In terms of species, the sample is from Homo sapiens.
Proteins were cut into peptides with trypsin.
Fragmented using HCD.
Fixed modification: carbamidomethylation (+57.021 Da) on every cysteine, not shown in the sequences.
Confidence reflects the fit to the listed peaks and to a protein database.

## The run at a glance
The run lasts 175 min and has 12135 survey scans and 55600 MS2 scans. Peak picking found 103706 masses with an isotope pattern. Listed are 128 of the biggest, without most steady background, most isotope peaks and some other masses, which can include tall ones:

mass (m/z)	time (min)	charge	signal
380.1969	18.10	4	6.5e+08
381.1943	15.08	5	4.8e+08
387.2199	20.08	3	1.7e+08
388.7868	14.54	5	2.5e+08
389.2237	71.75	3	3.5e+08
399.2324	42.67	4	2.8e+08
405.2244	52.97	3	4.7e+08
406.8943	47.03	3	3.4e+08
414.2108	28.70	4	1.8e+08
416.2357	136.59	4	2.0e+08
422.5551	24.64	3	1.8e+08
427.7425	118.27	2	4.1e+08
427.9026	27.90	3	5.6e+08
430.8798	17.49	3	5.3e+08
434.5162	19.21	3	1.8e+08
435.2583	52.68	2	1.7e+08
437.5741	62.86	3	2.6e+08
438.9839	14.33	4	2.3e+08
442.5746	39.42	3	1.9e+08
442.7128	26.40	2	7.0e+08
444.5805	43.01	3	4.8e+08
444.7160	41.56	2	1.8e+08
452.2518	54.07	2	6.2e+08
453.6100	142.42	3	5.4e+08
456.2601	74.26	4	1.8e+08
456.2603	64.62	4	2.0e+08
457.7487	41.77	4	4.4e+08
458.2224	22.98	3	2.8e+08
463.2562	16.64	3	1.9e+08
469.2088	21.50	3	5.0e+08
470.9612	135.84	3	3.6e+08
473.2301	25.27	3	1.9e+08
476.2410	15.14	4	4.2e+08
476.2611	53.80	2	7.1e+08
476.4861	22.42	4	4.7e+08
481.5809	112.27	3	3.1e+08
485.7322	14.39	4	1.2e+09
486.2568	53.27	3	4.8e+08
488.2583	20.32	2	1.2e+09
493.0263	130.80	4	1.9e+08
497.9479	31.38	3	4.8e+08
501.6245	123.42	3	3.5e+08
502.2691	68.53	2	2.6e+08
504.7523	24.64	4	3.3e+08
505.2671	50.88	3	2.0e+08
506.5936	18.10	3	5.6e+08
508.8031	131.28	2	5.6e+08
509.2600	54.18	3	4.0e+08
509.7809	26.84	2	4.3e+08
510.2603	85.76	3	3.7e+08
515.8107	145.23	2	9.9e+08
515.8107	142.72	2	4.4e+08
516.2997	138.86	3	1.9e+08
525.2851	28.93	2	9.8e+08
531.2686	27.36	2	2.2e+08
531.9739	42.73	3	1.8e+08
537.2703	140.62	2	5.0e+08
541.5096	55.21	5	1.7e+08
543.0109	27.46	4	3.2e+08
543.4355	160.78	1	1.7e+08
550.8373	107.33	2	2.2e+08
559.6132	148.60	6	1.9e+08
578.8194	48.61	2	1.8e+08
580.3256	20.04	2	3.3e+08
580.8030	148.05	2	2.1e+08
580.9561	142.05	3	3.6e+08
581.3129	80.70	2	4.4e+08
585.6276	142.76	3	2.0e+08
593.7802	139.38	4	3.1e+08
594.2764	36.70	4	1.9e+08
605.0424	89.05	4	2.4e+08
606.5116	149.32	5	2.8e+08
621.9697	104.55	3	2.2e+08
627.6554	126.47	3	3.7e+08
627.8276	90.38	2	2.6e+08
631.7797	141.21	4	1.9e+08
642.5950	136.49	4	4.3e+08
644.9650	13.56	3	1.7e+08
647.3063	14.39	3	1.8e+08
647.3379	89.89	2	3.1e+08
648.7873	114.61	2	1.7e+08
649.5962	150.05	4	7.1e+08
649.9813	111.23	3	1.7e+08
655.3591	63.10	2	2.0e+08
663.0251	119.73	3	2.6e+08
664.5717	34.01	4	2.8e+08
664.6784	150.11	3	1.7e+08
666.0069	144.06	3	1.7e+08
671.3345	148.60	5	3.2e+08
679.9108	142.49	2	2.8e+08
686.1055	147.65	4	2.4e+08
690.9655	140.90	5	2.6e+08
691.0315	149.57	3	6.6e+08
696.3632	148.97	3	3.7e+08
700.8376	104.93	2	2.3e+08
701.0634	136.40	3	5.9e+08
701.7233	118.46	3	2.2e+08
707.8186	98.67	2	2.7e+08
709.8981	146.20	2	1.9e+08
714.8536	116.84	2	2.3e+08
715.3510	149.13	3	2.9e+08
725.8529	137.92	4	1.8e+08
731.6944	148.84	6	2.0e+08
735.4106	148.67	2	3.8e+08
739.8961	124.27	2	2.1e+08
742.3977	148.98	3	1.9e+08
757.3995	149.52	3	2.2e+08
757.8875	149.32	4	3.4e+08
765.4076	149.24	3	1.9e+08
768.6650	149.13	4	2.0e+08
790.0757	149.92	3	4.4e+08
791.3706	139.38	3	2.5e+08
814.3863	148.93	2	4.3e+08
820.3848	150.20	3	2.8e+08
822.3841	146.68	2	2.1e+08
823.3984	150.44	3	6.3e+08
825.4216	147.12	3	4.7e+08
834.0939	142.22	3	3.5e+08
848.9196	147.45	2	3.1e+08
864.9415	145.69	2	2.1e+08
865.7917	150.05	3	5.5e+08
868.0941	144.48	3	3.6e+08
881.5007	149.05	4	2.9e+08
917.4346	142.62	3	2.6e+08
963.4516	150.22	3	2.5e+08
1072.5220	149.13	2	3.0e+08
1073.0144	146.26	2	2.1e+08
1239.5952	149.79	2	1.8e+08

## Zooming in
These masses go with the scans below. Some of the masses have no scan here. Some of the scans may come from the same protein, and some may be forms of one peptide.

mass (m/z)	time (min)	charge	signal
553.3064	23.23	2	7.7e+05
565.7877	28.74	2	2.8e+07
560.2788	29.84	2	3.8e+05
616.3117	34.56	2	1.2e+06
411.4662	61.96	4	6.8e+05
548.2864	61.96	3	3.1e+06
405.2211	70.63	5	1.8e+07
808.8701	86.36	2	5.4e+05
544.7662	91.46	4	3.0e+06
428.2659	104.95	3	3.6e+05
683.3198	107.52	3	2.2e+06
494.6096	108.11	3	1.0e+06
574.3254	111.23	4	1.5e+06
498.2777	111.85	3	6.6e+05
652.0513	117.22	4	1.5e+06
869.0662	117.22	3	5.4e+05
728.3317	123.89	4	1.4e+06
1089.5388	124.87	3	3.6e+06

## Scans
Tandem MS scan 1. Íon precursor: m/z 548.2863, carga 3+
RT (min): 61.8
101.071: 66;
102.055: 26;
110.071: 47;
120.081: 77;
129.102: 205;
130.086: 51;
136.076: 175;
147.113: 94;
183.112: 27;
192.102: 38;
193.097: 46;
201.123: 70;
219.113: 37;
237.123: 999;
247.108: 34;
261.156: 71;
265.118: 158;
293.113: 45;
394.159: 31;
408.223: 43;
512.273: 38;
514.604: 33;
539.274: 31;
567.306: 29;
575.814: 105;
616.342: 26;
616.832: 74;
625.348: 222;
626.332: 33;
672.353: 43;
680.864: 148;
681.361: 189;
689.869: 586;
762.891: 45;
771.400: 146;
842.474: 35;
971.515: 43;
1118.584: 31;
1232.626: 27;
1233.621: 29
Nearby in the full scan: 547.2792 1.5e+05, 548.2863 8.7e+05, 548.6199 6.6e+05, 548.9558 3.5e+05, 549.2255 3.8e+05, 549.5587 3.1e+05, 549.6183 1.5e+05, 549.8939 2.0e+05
Peak identities:
- 147.113: y1 +K
- 261.156: y2 +N
- 408.223: y3 +F
- 575.814: y9++
- 625.348: y10++ +V
- 689.869: y11++ +E
- 771.400: y12++ +Y
- 514.604: y12+++
- 265.118: b2 +TY
- 394.159: b3 +E
- 129.102: y1-H2O
- 130.086: y1-NH3
- 567.306: y9-NH3++
- 616.342: y10-H2O++
- 616.832: y10-NH3++
- 680.864: y11-H2O++
- 681.361: y11-NH3++
- 762.891: y12-NH3++
- 247.108: b2-H2O
- 237.123: a2
- 183.112: internal SL-H2O
- 201.123: internal SL
- 293.113: internal YE
- 102.055: immonium E
- 120.081: immonium F
- 136.076: immonium Y
Potential peptides:
#1 TYEVSLREKEFNK [very strong, 99%]
From: DNA damage-binding protein 1 (DDB1, Q16531)

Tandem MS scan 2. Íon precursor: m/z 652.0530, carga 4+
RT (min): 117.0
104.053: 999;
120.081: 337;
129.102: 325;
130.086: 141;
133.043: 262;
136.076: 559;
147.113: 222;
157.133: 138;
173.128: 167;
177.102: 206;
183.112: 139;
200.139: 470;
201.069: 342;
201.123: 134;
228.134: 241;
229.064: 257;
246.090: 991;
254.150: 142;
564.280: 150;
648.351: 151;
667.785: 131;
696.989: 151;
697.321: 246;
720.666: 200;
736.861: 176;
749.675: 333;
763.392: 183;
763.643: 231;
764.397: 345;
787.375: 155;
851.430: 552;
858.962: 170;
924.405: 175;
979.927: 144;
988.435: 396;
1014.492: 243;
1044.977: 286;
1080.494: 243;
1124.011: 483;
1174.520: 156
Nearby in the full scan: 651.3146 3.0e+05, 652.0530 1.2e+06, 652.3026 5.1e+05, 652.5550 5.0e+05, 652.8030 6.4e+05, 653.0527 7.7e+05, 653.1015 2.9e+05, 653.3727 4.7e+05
Peak identities:
- 147.113: y1 +K
- 564.280: y4 +CKE
- 764.397: y6 +IS
- 851.430: y7 +S
- 1014.492: y8 +Y
- 1174.520: y9 +C
- 667.785: y10++ +C
- 924.405: y14++
- 988.435: y15++ +Q
- 1044.977: y16++ +I
- 696.989: y16+++
- 1080.494: y17++ +A
- 720.666: y17+++
- 1124.011: y18++ +S
- 749.675: y18+++
- 787.375: y19+++ +L
- 246.090: b2 +MN
- 129.102: y1-H2O
- 130.086: y1-NH3
- 979.927: y15-NH3++
- 229.064: b2-NH3
- 173.128: internal LS-CO
- 183.112: internal LS-H2O
- 200.139: internal NL-CO
- 201.123: internal LS
- 228.134: internal NL
- 104.053: immonium M
- 133.043: immonium C(cam)
- 136.076: immonium Y
- 697.321: y16+++ isotope
Potential peptides:
#1 MNLSAIQDREICCYSISCKEK [very strong, 99%]
From: ADP-ribosylation factor-like protein 8B (ARL8B, Q9NVJ2) (or a close relative)

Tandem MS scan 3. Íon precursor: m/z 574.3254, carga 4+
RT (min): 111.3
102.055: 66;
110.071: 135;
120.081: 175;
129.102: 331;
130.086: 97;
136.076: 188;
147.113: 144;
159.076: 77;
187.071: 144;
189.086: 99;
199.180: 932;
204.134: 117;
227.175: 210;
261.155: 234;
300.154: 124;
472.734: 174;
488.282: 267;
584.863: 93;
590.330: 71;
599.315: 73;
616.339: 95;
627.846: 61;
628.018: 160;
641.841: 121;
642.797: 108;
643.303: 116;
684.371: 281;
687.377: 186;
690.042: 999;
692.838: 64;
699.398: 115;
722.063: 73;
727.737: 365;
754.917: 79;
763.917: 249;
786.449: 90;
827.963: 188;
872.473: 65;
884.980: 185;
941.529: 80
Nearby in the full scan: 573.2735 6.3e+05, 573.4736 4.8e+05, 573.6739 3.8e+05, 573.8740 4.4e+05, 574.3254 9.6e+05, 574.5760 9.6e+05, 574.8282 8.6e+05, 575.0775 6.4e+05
Peak identities:
- 147.113: y1 +K
- 204.134: y2 +G
- 261.155: y3 +G
- 488.282: y6 +GGL
- 616.339: y7 +Q
- 687.377: y8 +A
- 786.449: y9 +V
- 584.863: y12++ +RIL
- 699.398: y14++ +ND
- 763.917: y15++ +E
- 827.963: y16++ +K
- 884.980: y17++ +N
- 590.330: y17+++
- 941.529: y18++ +L
- 628.018: y18+++
- 690.042: y20+++ +GE
- 727.737: y21+++ +I
- 227.175: b2 +II
- 641.841: b11++
- 754.917: b13++ +IL
- 129.102: y1-H2O
- 130.086: y1-NH3
- 599.315: y7-NH3
- 199.180: a2
- 159.076: internal GE-CO
- 187.071: internal GE
- 300.154: internal IGE
- 102.055: immonium E
Potential peptides:
#1 IIGELNKENDRILVAQGGLGGK [very strong, 99%]
From: GTP-binding protein 10 (GTPBP10, A4D1E9)

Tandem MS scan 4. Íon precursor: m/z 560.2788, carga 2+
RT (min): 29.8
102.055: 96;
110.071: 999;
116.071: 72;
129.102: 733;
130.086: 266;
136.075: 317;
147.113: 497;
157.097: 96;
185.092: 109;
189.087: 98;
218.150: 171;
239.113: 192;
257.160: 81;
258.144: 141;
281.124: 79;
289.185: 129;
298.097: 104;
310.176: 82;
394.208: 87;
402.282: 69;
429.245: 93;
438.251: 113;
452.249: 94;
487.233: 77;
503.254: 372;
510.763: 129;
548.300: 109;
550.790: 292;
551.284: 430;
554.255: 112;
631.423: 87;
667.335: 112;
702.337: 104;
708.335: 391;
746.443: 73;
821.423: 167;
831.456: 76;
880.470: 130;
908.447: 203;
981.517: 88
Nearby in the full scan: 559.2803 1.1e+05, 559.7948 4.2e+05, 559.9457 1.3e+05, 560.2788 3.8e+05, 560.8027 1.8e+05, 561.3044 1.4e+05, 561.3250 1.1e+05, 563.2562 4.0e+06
Peak identities:
- 147.113: y1 +K
- 548.300: y5
- 708.335: y6 +C
- 821.423: y7 +L
- 908.447: y8 +S
- 503.254: y9++ +P
- 129.102: y1-H2O
- 130.086: y1-NH3
- 281.124: b4-H2O
- 394.208: b5-H2O
Potential peptides:
#1 GGPSLCSSQVK [very strong, 98%]
From: Inositol-trisphosphate 3-kinase B (ITPKB, P27987)

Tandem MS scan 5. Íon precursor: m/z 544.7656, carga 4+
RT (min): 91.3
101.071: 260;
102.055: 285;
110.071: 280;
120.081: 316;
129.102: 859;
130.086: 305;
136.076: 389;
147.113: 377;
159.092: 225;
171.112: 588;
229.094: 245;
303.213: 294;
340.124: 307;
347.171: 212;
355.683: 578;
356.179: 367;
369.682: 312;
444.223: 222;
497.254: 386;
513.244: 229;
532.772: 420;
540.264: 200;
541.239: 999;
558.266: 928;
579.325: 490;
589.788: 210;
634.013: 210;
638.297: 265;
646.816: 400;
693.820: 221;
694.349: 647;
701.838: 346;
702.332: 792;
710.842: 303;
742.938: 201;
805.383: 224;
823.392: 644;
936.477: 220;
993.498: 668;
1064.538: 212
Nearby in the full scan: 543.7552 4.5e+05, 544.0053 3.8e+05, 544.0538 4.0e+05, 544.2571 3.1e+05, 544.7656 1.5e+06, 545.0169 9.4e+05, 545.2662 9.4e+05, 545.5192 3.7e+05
Peak identities:
- 147.113: y1 +K
- 303.213: y2 +R
- 579.325: y4 +FE
- 694.349: y5 +D
- 823.392: y6 +E
- 936.477: y7 +L
- 993.498: y8 +G
- 497.254: y8++
- 1064.538: y9 +A
- 532.772: y9++
- 589.788: y10++ +N
- 646.816: y11++ +N
- 710.842: y12++ +Q
- 540.264: y14+++ +PT
- 444.223: b3 +KWE
- 558.266: b4 +N
- 129.102: y1-H2O
- 130.086: y1-NH3
- 805.383: y6-H2O
- 701.838: y12-H2O++
- 702.332: y12-NH3++
- 541.239: b4-NH3
- 638.297: b5-NH3
- 369.682: b6-H2O++
- 171.112: internal GL
- 229.094: internal NN
- 101.071: immonium Q
- 102.055: immonium E
- 120.081: immonium F
- 159.092: immonium W
Potential peptides:
#1 KWENPTQNNAGLEDFERK [very strong, 99%]
From: cAMP-dependent protein kinase catalytic subunit beta (PRKACB, P22694)

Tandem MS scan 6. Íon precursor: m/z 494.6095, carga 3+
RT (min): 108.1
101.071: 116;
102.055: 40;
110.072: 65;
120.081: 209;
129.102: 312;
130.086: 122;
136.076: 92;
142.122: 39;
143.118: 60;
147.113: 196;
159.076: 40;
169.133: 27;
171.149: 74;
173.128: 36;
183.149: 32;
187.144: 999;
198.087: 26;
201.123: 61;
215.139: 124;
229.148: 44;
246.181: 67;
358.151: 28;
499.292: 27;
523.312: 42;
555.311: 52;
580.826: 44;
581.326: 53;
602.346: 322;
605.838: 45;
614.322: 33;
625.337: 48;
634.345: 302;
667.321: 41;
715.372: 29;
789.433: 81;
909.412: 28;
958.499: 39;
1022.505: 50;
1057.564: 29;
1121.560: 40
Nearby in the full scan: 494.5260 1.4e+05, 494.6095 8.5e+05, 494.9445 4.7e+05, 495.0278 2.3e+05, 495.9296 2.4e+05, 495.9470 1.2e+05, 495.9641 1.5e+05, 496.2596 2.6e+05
Peak identities:
- 147.113: y1 +K
- 246.181: y2 +V
- 555.311: y10++
- 605.838: y11++ +T
- 634.345: y12++ +G
- 215.139: b2 +TL
- 129.102: y1-H2O
- 130.086: y1-NH3
- 523.312: y10-CH4SO++
- 602.346: y12-CH4SO++
- 625.337: y12-H2O++
- 187.144: a2
- 159.076: internal GT
- 120.081: immonium F
Potential peptides:
#1 TLGTGSFGRVM[Oxidation]LVK [strong, 90%]
From: cAMP-dependent protein kinase catalytic subunit beta (PRKACB, P22694) (or a close relative)

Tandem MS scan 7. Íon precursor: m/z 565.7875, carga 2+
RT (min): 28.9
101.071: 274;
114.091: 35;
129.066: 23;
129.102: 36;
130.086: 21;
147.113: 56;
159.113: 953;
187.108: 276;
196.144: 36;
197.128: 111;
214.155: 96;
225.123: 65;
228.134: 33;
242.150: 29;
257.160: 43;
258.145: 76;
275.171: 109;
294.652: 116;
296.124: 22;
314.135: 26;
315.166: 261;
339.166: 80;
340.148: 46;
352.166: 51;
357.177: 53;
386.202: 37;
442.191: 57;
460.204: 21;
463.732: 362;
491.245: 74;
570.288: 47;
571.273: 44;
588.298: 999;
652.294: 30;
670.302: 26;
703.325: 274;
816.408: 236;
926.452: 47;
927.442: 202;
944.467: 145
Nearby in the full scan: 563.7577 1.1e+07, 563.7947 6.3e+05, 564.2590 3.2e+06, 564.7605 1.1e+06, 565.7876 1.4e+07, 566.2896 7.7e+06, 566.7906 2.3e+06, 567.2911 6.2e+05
Peak identities:
- 147.113: y1 +K
- 275.171: y2 +Q
- 491.245: y4 +SE
- 588.298: y5 +P
- 294.652: y5++
- 703.325: y6 +D
- 352.166: y6++
- 816.408: y7 +I
- 944.467: y8 +Q
- 187.108: b2 +SV
- 315.166: b3 +Q
- 129.102: y1-H2O
- 130.086: y1-NH3
- 257.160: y2-H2O
- 258.145: y2-NH3
- 386.202: y3-H2O
- 570.288: y5-H2O
- 571.273: y5-NH3
- 926.452: y8-H2O
- 927.442: y8-NH3
- 463.732: y8-H2O++
- 159.113: a2
- 214.155: internal QI-CO
- 228.134: internal VQ
- 242.150: internal QI
- 296.124: internal PSE-H2O
- 314.135: internal PSE
- 357.177: internal QID
- 442.191: internal PSEQ
- 101.071: immonium Q
Potential peptides:
#1 SVQIDPSEQK [very strong, 99%]
From: Isoform 3 of Ankyrin repeat and sterile alpha motif domain-containing protein 1B (ANKS1B, Q7Z6G8-3) (or a close relative)

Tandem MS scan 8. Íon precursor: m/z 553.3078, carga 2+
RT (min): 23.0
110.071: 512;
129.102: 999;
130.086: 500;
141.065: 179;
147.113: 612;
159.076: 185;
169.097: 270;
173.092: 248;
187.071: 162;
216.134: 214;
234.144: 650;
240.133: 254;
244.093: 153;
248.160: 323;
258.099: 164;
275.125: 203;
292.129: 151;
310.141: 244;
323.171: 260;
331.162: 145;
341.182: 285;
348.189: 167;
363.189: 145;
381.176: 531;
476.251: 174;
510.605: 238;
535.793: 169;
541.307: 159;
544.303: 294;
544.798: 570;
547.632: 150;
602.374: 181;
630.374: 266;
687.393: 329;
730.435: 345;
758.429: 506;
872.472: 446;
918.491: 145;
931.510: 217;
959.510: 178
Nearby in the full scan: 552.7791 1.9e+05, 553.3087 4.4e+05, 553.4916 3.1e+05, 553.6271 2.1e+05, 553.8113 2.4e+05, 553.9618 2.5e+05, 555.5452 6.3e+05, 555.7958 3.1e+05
Peak identities:
- 147.113: y1 +K
- 234.144: y2 +S
- 348.189: y3 +N
- 476.251: y5 +GA
- 630.374: b6
- 687.393: b7 +G
- 758.429: b8 +A
- 872.472: b9 +N
- 959.510: b10 +S
- 129.102: y1-H2O
- 130.086: y1-NH3
- 216.134: y2-H2O
- 331.162: y3-NH3
- 602.374: a6
- 730.435: a8
- 931.510: a10
- 544.303: precursor-H2O++
- 544.798: precursor-NH3++
Potential peptides:
#1 RFVAGVGANSK [very strong, 99%]
From: GTP-binding protein 10 (GTPBP10, A4D1E9)

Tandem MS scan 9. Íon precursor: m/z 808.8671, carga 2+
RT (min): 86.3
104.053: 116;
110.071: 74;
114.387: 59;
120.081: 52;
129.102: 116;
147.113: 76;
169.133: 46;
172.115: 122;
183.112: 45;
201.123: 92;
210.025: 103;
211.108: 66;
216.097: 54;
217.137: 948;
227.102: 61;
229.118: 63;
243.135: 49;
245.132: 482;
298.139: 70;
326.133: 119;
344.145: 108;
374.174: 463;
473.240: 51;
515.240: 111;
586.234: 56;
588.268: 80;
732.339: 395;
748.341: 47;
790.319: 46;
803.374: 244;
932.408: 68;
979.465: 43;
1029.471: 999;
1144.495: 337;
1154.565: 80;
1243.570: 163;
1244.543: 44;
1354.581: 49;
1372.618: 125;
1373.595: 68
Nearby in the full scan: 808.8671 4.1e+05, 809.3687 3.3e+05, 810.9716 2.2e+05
Peak identities:
- 147.113: y1 +K
- 732.339: y6
- 803.374: y7 +A
- 1029.471: y9 +PE
- 515.240: y9++
- 1144.495: y10 +D
- 1243.570: y11 +V
- 1372.618: y12 +E
- 245.132: b2 +MI
- 374.174: b3 +E
- 473.240: b4 +V
- 588.268: b5 +D
- 129.102: y1-H2O
- 217.137: a2
- 201.123: internal EV-CO
- 211.108: internal EV-H2O
- 227.102: internal PE
- 229.118: internal EV
- 243.135: internal IE
- 298.139: internal PEA
- 326.133: internal EVD-H2O
- 344.145: internal EVD
- 586.234: internal PTEEE
- 104.053: immonium M
Potential peptides:
#1 MIEVDPEAPTEEEK [strong, 90%]
From: Inositol-trisphosphate 3-kinase B (ITPKB, P27987)

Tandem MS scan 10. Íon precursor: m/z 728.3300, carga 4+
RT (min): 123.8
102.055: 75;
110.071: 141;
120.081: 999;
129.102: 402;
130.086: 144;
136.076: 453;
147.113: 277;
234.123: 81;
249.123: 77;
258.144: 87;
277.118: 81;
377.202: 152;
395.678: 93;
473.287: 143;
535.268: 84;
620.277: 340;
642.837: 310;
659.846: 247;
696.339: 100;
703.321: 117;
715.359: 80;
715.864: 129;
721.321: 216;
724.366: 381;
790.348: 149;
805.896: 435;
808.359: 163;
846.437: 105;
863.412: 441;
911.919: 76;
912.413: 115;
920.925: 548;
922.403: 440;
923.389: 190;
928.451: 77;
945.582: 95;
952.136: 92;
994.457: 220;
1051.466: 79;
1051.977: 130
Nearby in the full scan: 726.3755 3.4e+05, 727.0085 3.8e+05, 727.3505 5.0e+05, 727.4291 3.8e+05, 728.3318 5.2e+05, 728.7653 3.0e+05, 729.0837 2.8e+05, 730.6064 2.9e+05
Peak identities:
- 147.113: y1 +K
- 377.202: y3 +TE
- 945.582: y8
- 473.287: y8++
- 659.846: y11++ +EED
- 724.366: y12++ +E
- 805.896: y13++ +Y
- 863.412: y14++ +D
- 920.925: y15++ +D
- 994.457: y16++ +F
- 620.277: b6
- 721.321: b7 +T
- 808.359: b8 +S
- 922.403: b9 +N
- 129.102: y1-H2O
- 130.086: y1-NH3
- 258.144: y2-H2O
- 715.359: y12-H2O++
- 911.919: y15-H2O++
- 912.413: y15-NH3++
- 703.321: b7-H2O
- 790.348: b8-H2O
- 395.678: b8-H2O++
- 102.055: immonium E
- 120.081: immonium F
- 136.076: immonium Y
- 715.864: y12-H2O++ isotope
Potential peptides:
#1 FRGSGDTSNFDDYEEEDIRVSITEK isolated at M+1 [moderate, 70%]
#2 FRGSGDTSN[Deamidated]FDDYEEEDIRVSITEK [very weak, 30%]
The 1 Da shift has two readings: isotope or deamidation.
From: cAMP-dependent protein kinase catalytic subunit beta (PRKACB, P22694)

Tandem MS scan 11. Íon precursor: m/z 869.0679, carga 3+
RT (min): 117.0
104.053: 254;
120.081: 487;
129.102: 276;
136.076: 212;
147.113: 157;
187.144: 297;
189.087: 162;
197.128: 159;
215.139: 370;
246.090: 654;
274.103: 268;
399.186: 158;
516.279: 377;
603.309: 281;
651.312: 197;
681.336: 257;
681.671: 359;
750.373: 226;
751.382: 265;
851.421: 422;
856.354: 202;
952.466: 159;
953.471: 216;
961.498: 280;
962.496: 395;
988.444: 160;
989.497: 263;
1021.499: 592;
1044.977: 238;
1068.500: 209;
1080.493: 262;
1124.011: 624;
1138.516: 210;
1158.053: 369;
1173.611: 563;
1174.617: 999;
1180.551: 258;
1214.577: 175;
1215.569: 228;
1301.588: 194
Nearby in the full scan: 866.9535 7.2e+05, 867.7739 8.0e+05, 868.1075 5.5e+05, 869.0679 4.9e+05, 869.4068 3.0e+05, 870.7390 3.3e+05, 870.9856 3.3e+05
The same neutral mass as scan 2, in a different charge state and at about the same time. Shared peaks include that scan's b2, y1, y7, y15++, y16++, y17++ and y18++.
Peak identities:
- 147.113: y1 +K
- 651.312: y5
- 851.421: y7 +SI
- 988.444: y15++
- 1044.977: y16++ +I
- 1080.493: y17++ +A
- 1124.011: y18++ +S
- 1180.551: y19++ +L
- 246.090: b2 +MN
- 129.102: y1-H2O
- 104.053: immonium M
- 136.076: immonium Y
Potential peptides:
#1 MNLSAIQDREICCYSISCKEK [strong, 90%]
From: ADP-ribosylation factor-like protein 8B (ARL8B, Q9NVJ2) (or a close relative)

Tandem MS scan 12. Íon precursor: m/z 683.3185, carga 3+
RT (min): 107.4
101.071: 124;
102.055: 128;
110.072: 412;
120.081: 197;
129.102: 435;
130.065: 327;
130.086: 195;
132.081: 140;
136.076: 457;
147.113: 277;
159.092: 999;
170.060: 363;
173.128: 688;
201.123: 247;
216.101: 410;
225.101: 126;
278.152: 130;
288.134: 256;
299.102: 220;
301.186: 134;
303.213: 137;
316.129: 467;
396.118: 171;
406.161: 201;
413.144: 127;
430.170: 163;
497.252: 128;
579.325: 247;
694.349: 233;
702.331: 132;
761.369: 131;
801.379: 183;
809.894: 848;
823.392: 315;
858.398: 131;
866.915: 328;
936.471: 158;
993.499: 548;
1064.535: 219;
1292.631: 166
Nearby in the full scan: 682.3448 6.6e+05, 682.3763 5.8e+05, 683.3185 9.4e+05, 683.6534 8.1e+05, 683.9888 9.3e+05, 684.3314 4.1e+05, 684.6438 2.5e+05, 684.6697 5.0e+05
Against scan 5, the neutral mass is about 128.10 Da lighter. The peaks in common include that scan's y2, y4, y5, y6, y7, y8, y8++ and y9. Moved by the same mass: that scan's b3 to 316.129 (b2 here), b4 to 430.170 (b3 here).
Peak identities:
- 147.113: y1 +K
- 303.213: y2 +R
- 579.325: y4 +FE
- 694.349: y5 +D
- 823.392: y6 +E
- 936.471: y7 +L
- 993.499: y8 +G
- 497.252: y8++
- 1064.535: y9 +A
- 1292.631: y11 +NN
- 761.369: y13++ +TQ
- 809.894: y14++ +P
- 866.915: y15++ +N
- 316.129: b2 +WE
- 430.170: b3 +N
- 129.102: y1-H2O
- 130.086: y1-NH3
- 702.331: y12-NH3++
- 801.379: y14-NH3++
- 858.398: y15-NH3++
- 413.144: b3-NH3
- 288.134: a2
- 101.071: immonium Q
- 102.055: immonium E
- 120.081: immonium F
- 159.092: immonium W
Potential peptides:
#1 WENPTQNNAGLEDFERK [very strong, 99%]
From: cAMP-dependent protein kinase catalytic subunit beta (PRKACB, P22694)

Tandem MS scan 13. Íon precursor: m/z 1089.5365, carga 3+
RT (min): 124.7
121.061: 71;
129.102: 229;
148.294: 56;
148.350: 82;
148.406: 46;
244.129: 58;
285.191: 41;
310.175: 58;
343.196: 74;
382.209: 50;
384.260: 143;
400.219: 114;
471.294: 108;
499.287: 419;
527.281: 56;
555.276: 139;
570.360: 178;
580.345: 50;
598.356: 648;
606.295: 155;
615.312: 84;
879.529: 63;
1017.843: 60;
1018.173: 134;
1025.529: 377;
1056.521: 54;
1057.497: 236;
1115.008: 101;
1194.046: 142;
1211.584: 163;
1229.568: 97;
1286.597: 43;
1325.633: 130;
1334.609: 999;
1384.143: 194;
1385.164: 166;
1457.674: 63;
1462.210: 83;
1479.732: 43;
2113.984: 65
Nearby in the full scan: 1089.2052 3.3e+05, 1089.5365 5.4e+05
Peak identities: none
Potential peptides: none found
Several fragments fit a peptide of similar m/z: VDKGVVPLAGTDGETTTQGLDGLSERCAQYK [z=3] - y2 310.175, b3 343.196, b4 400.219, b5 499.287, b6 598.356, b9 879.529, y10 1211.584, y19 2113.984

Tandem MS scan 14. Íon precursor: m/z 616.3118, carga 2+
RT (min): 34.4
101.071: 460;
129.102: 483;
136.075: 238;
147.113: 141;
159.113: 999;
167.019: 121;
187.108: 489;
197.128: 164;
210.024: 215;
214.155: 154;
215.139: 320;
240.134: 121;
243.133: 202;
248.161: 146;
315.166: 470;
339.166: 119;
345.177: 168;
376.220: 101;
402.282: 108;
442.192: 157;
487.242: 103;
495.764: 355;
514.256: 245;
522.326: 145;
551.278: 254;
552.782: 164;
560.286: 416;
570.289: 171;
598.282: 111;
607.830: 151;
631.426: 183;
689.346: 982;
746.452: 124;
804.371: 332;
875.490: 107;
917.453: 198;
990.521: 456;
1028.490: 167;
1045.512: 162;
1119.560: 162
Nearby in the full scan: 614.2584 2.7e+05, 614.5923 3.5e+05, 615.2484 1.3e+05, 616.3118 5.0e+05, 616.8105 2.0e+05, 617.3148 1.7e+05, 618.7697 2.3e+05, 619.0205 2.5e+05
Compared with scan 7, this peptide measures about 101.05 Da heavier. The peaks in common include that scan's b2 and b3. Shifted by that mass, divided by the ion's charge: scan 7's y1 to 248.161 (y2 here), y2 to 376.220 (y3 here), y5 to 689.346 (y6 here), y5++ to 345.177 (y6++ here), y6 to 804.371 (y7 here).
Peak identities:
- 248.161: y2 +KT
- 376.220: y3 +Q
- 689.346: y6 +PSE
- 345.177: y6++
- 804.371: y7 +D
- 917.453: y8 +I
- 1045.512: y9 +Q
- 187.108: b2 +SV
- 315.166: b3 +Q
- 1028.490: y9-NH3
- 514.256: y9-H2O++
- 159.113: a2
- 442.192: internal PSEQ
- 570.289: internal PSEQK
- 101.071: immonium Q
Potential peptides:
#1 SVQIDPSEQKT [very strong, 99%]
From: Isoform 3 of Ankyrin repeat and sterile alpha motif domain-containing protein 1B (ANKS1B, Q7Z6G8-3) (or a close relative)

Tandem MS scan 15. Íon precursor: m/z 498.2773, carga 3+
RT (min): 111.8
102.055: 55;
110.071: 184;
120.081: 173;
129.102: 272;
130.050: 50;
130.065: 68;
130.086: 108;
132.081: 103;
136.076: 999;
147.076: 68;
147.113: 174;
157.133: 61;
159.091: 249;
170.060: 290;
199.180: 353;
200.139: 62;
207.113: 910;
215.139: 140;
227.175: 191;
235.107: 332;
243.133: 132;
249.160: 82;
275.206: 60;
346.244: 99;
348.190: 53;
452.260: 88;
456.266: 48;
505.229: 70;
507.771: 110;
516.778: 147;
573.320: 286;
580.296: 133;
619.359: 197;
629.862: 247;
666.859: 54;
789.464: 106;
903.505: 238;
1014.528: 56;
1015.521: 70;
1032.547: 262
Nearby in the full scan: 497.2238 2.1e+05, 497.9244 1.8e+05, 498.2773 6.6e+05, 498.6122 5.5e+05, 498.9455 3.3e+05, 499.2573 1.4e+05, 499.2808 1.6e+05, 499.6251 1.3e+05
Peak identities:
- 147.113: y1 +K
- 275.206: y2 +K
- 346.244: y3 +A
- 619.359: y5 +CI
- 789.464: y7 +GI
- 903.505: y8 +N
- 452.260: y8++
- 1032.547: y9 +E
- 516.778: y9++
- 573.320: y10++ +L
- 629.862: y11++ +L
- 235.107: b2 +AY
- 348.190: b3 +L
- 129.102: y1-H2O
- 130.086: y1-NH3
- 1015.521: y9-NH3
- 507.771: y9-H2O++
- 207.113: a2
- 199.180: internal LL-CO
- 200.139: internal AK
- 215.139: internal LE-CO
- 227.175: internal LL
- 243.133: internal LE
- 102.055: immonium E
- 136.076: immonium Y
Potential peptides:
#1 AYLLENGICIAKK [very strong, 99%]
From: Regulating synaptic membrane exocytosis protein 4 (RIMS4, Q9H426)

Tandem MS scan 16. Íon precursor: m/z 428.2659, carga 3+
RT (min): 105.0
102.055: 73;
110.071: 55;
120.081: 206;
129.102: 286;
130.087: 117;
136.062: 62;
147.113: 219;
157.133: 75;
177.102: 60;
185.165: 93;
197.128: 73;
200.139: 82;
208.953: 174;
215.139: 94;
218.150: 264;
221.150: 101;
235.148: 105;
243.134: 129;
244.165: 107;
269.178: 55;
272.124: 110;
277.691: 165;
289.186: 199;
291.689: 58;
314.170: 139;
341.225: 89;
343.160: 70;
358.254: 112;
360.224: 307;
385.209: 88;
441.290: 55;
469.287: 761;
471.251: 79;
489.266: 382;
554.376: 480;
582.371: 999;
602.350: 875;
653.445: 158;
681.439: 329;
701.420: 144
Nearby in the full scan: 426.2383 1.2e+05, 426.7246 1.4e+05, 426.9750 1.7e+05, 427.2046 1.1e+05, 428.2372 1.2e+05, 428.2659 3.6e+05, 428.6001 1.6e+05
Peak identities:
- 147.113: y1 +K
- 218.150: y2 +A
- 289.186: y3 +A
- 360.224: y4 +A
- 489.266: y5 +E
- 602.350: y6 +L
- 701.420: y7 +V
- 341.225: b3 +ARL
- 469.287: b4 +Q
- 235.148: b4++
- 582.371: b5 +L
- 291.689: b5++
- 681.439: b6 +V
- 129.102: y1-H2O
- 130.087: y1-NH3
- 200.139: y2-H2O
- 471.251: y5-H2O
- 441.290: a4
- 554.376: a5
- 653.445: a6
- 215.139: internal LE-CO
- 243.134: internal LE
- 272.124: internal EAA
- 314.170: internal LEA
- 343.160: internal EAAA
- 385.209: internal LEAA
- 102.055: immonium E
Potential peptides:
#1 ARLQLVLEAAAK [very strong, 99%]
From: Serine/Arginine-related protein 53 (RSRC1, Q96IZ7)

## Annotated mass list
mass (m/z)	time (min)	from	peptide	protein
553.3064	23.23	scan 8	RFVAGVGANSK	GTPBP10
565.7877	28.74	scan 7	SVQIDPSEQK	ANKS1B (or a close relative)
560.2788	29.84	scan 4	GGPSLCSSQVK	ITPKB
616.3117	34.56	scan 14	SVQIDPSEQKT	ANKS1B (or a close relative)
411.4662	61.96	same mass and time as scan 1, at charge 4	TYEVSLREKEFNK	DDB1
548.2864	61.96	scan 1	TYEVSLREKEFNK	DDB1
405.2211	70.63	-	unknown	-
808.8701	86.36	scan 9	MIEVDPEAPTEEEK	ITPKB
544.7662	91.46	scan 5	KWENPTQNNAGLEDFERK	PRKACB
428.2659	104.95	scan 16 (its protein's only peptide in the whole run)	ARLQLVLEAAAK	RSRC1 (rests on one peptide)
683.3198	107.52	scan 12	WENPTQNNAGLEDFERK	PRKACB
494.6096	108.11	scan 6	TLGTGSFGRVM[Oxidation]LVK	PRKACB (or a close relative)
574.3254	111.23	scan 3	IIGELNKENDRILVAQGGLGGK	GTPBP10
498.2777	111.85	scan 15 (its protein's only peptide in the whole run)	AYLLENGICIAKK	RIMS4 (rests on one peptide)
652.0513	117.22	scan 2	MNLSAIQDREICCYSISCKEK	ARL8B (or a close relative)
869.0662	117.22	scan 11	MNLSAIQDREICCYSISCKEK	ARL8B (or a close relative)
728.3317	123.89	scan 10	FRGSGDTSNFDDYEEEDIRVSITEK isolated at M+1 (uncertain)	PRKACB
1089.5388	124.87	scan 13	unknown	-

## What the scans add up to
- Scans 3 and 8: 2 peptides of GTP-binding protein 10 (GTPBP10, A4D1E9). These scans cover residues 66-76 and 105-126 of its 387 residues.
- Scans 4 and 9: 2 peptides of Inositol-trisphosphate 3-kinase B (ITPKB, P27987). These scans cover residues 221-231 and 773-786 of its 946 residues.
- Scans 5, 6, 10 and 12: 4 peptides of cAMP-dependent protein kinase catalytic subunit beta (PRKACB, P22694). These scans cover residues 30-47, 49-62 and 319-343 of its 351 residues. 1 of the peptides could also come from a close relative.
- Scans 7 and 14: 2 peptides of Isoform 3 of Ankyrin repeat and sterile alpha motif domain-containing protein 1B (ANKS1B, Q7Z6G8-3). These scans cover residues 473-483 of its 510 residues. Each could also come from a close relative.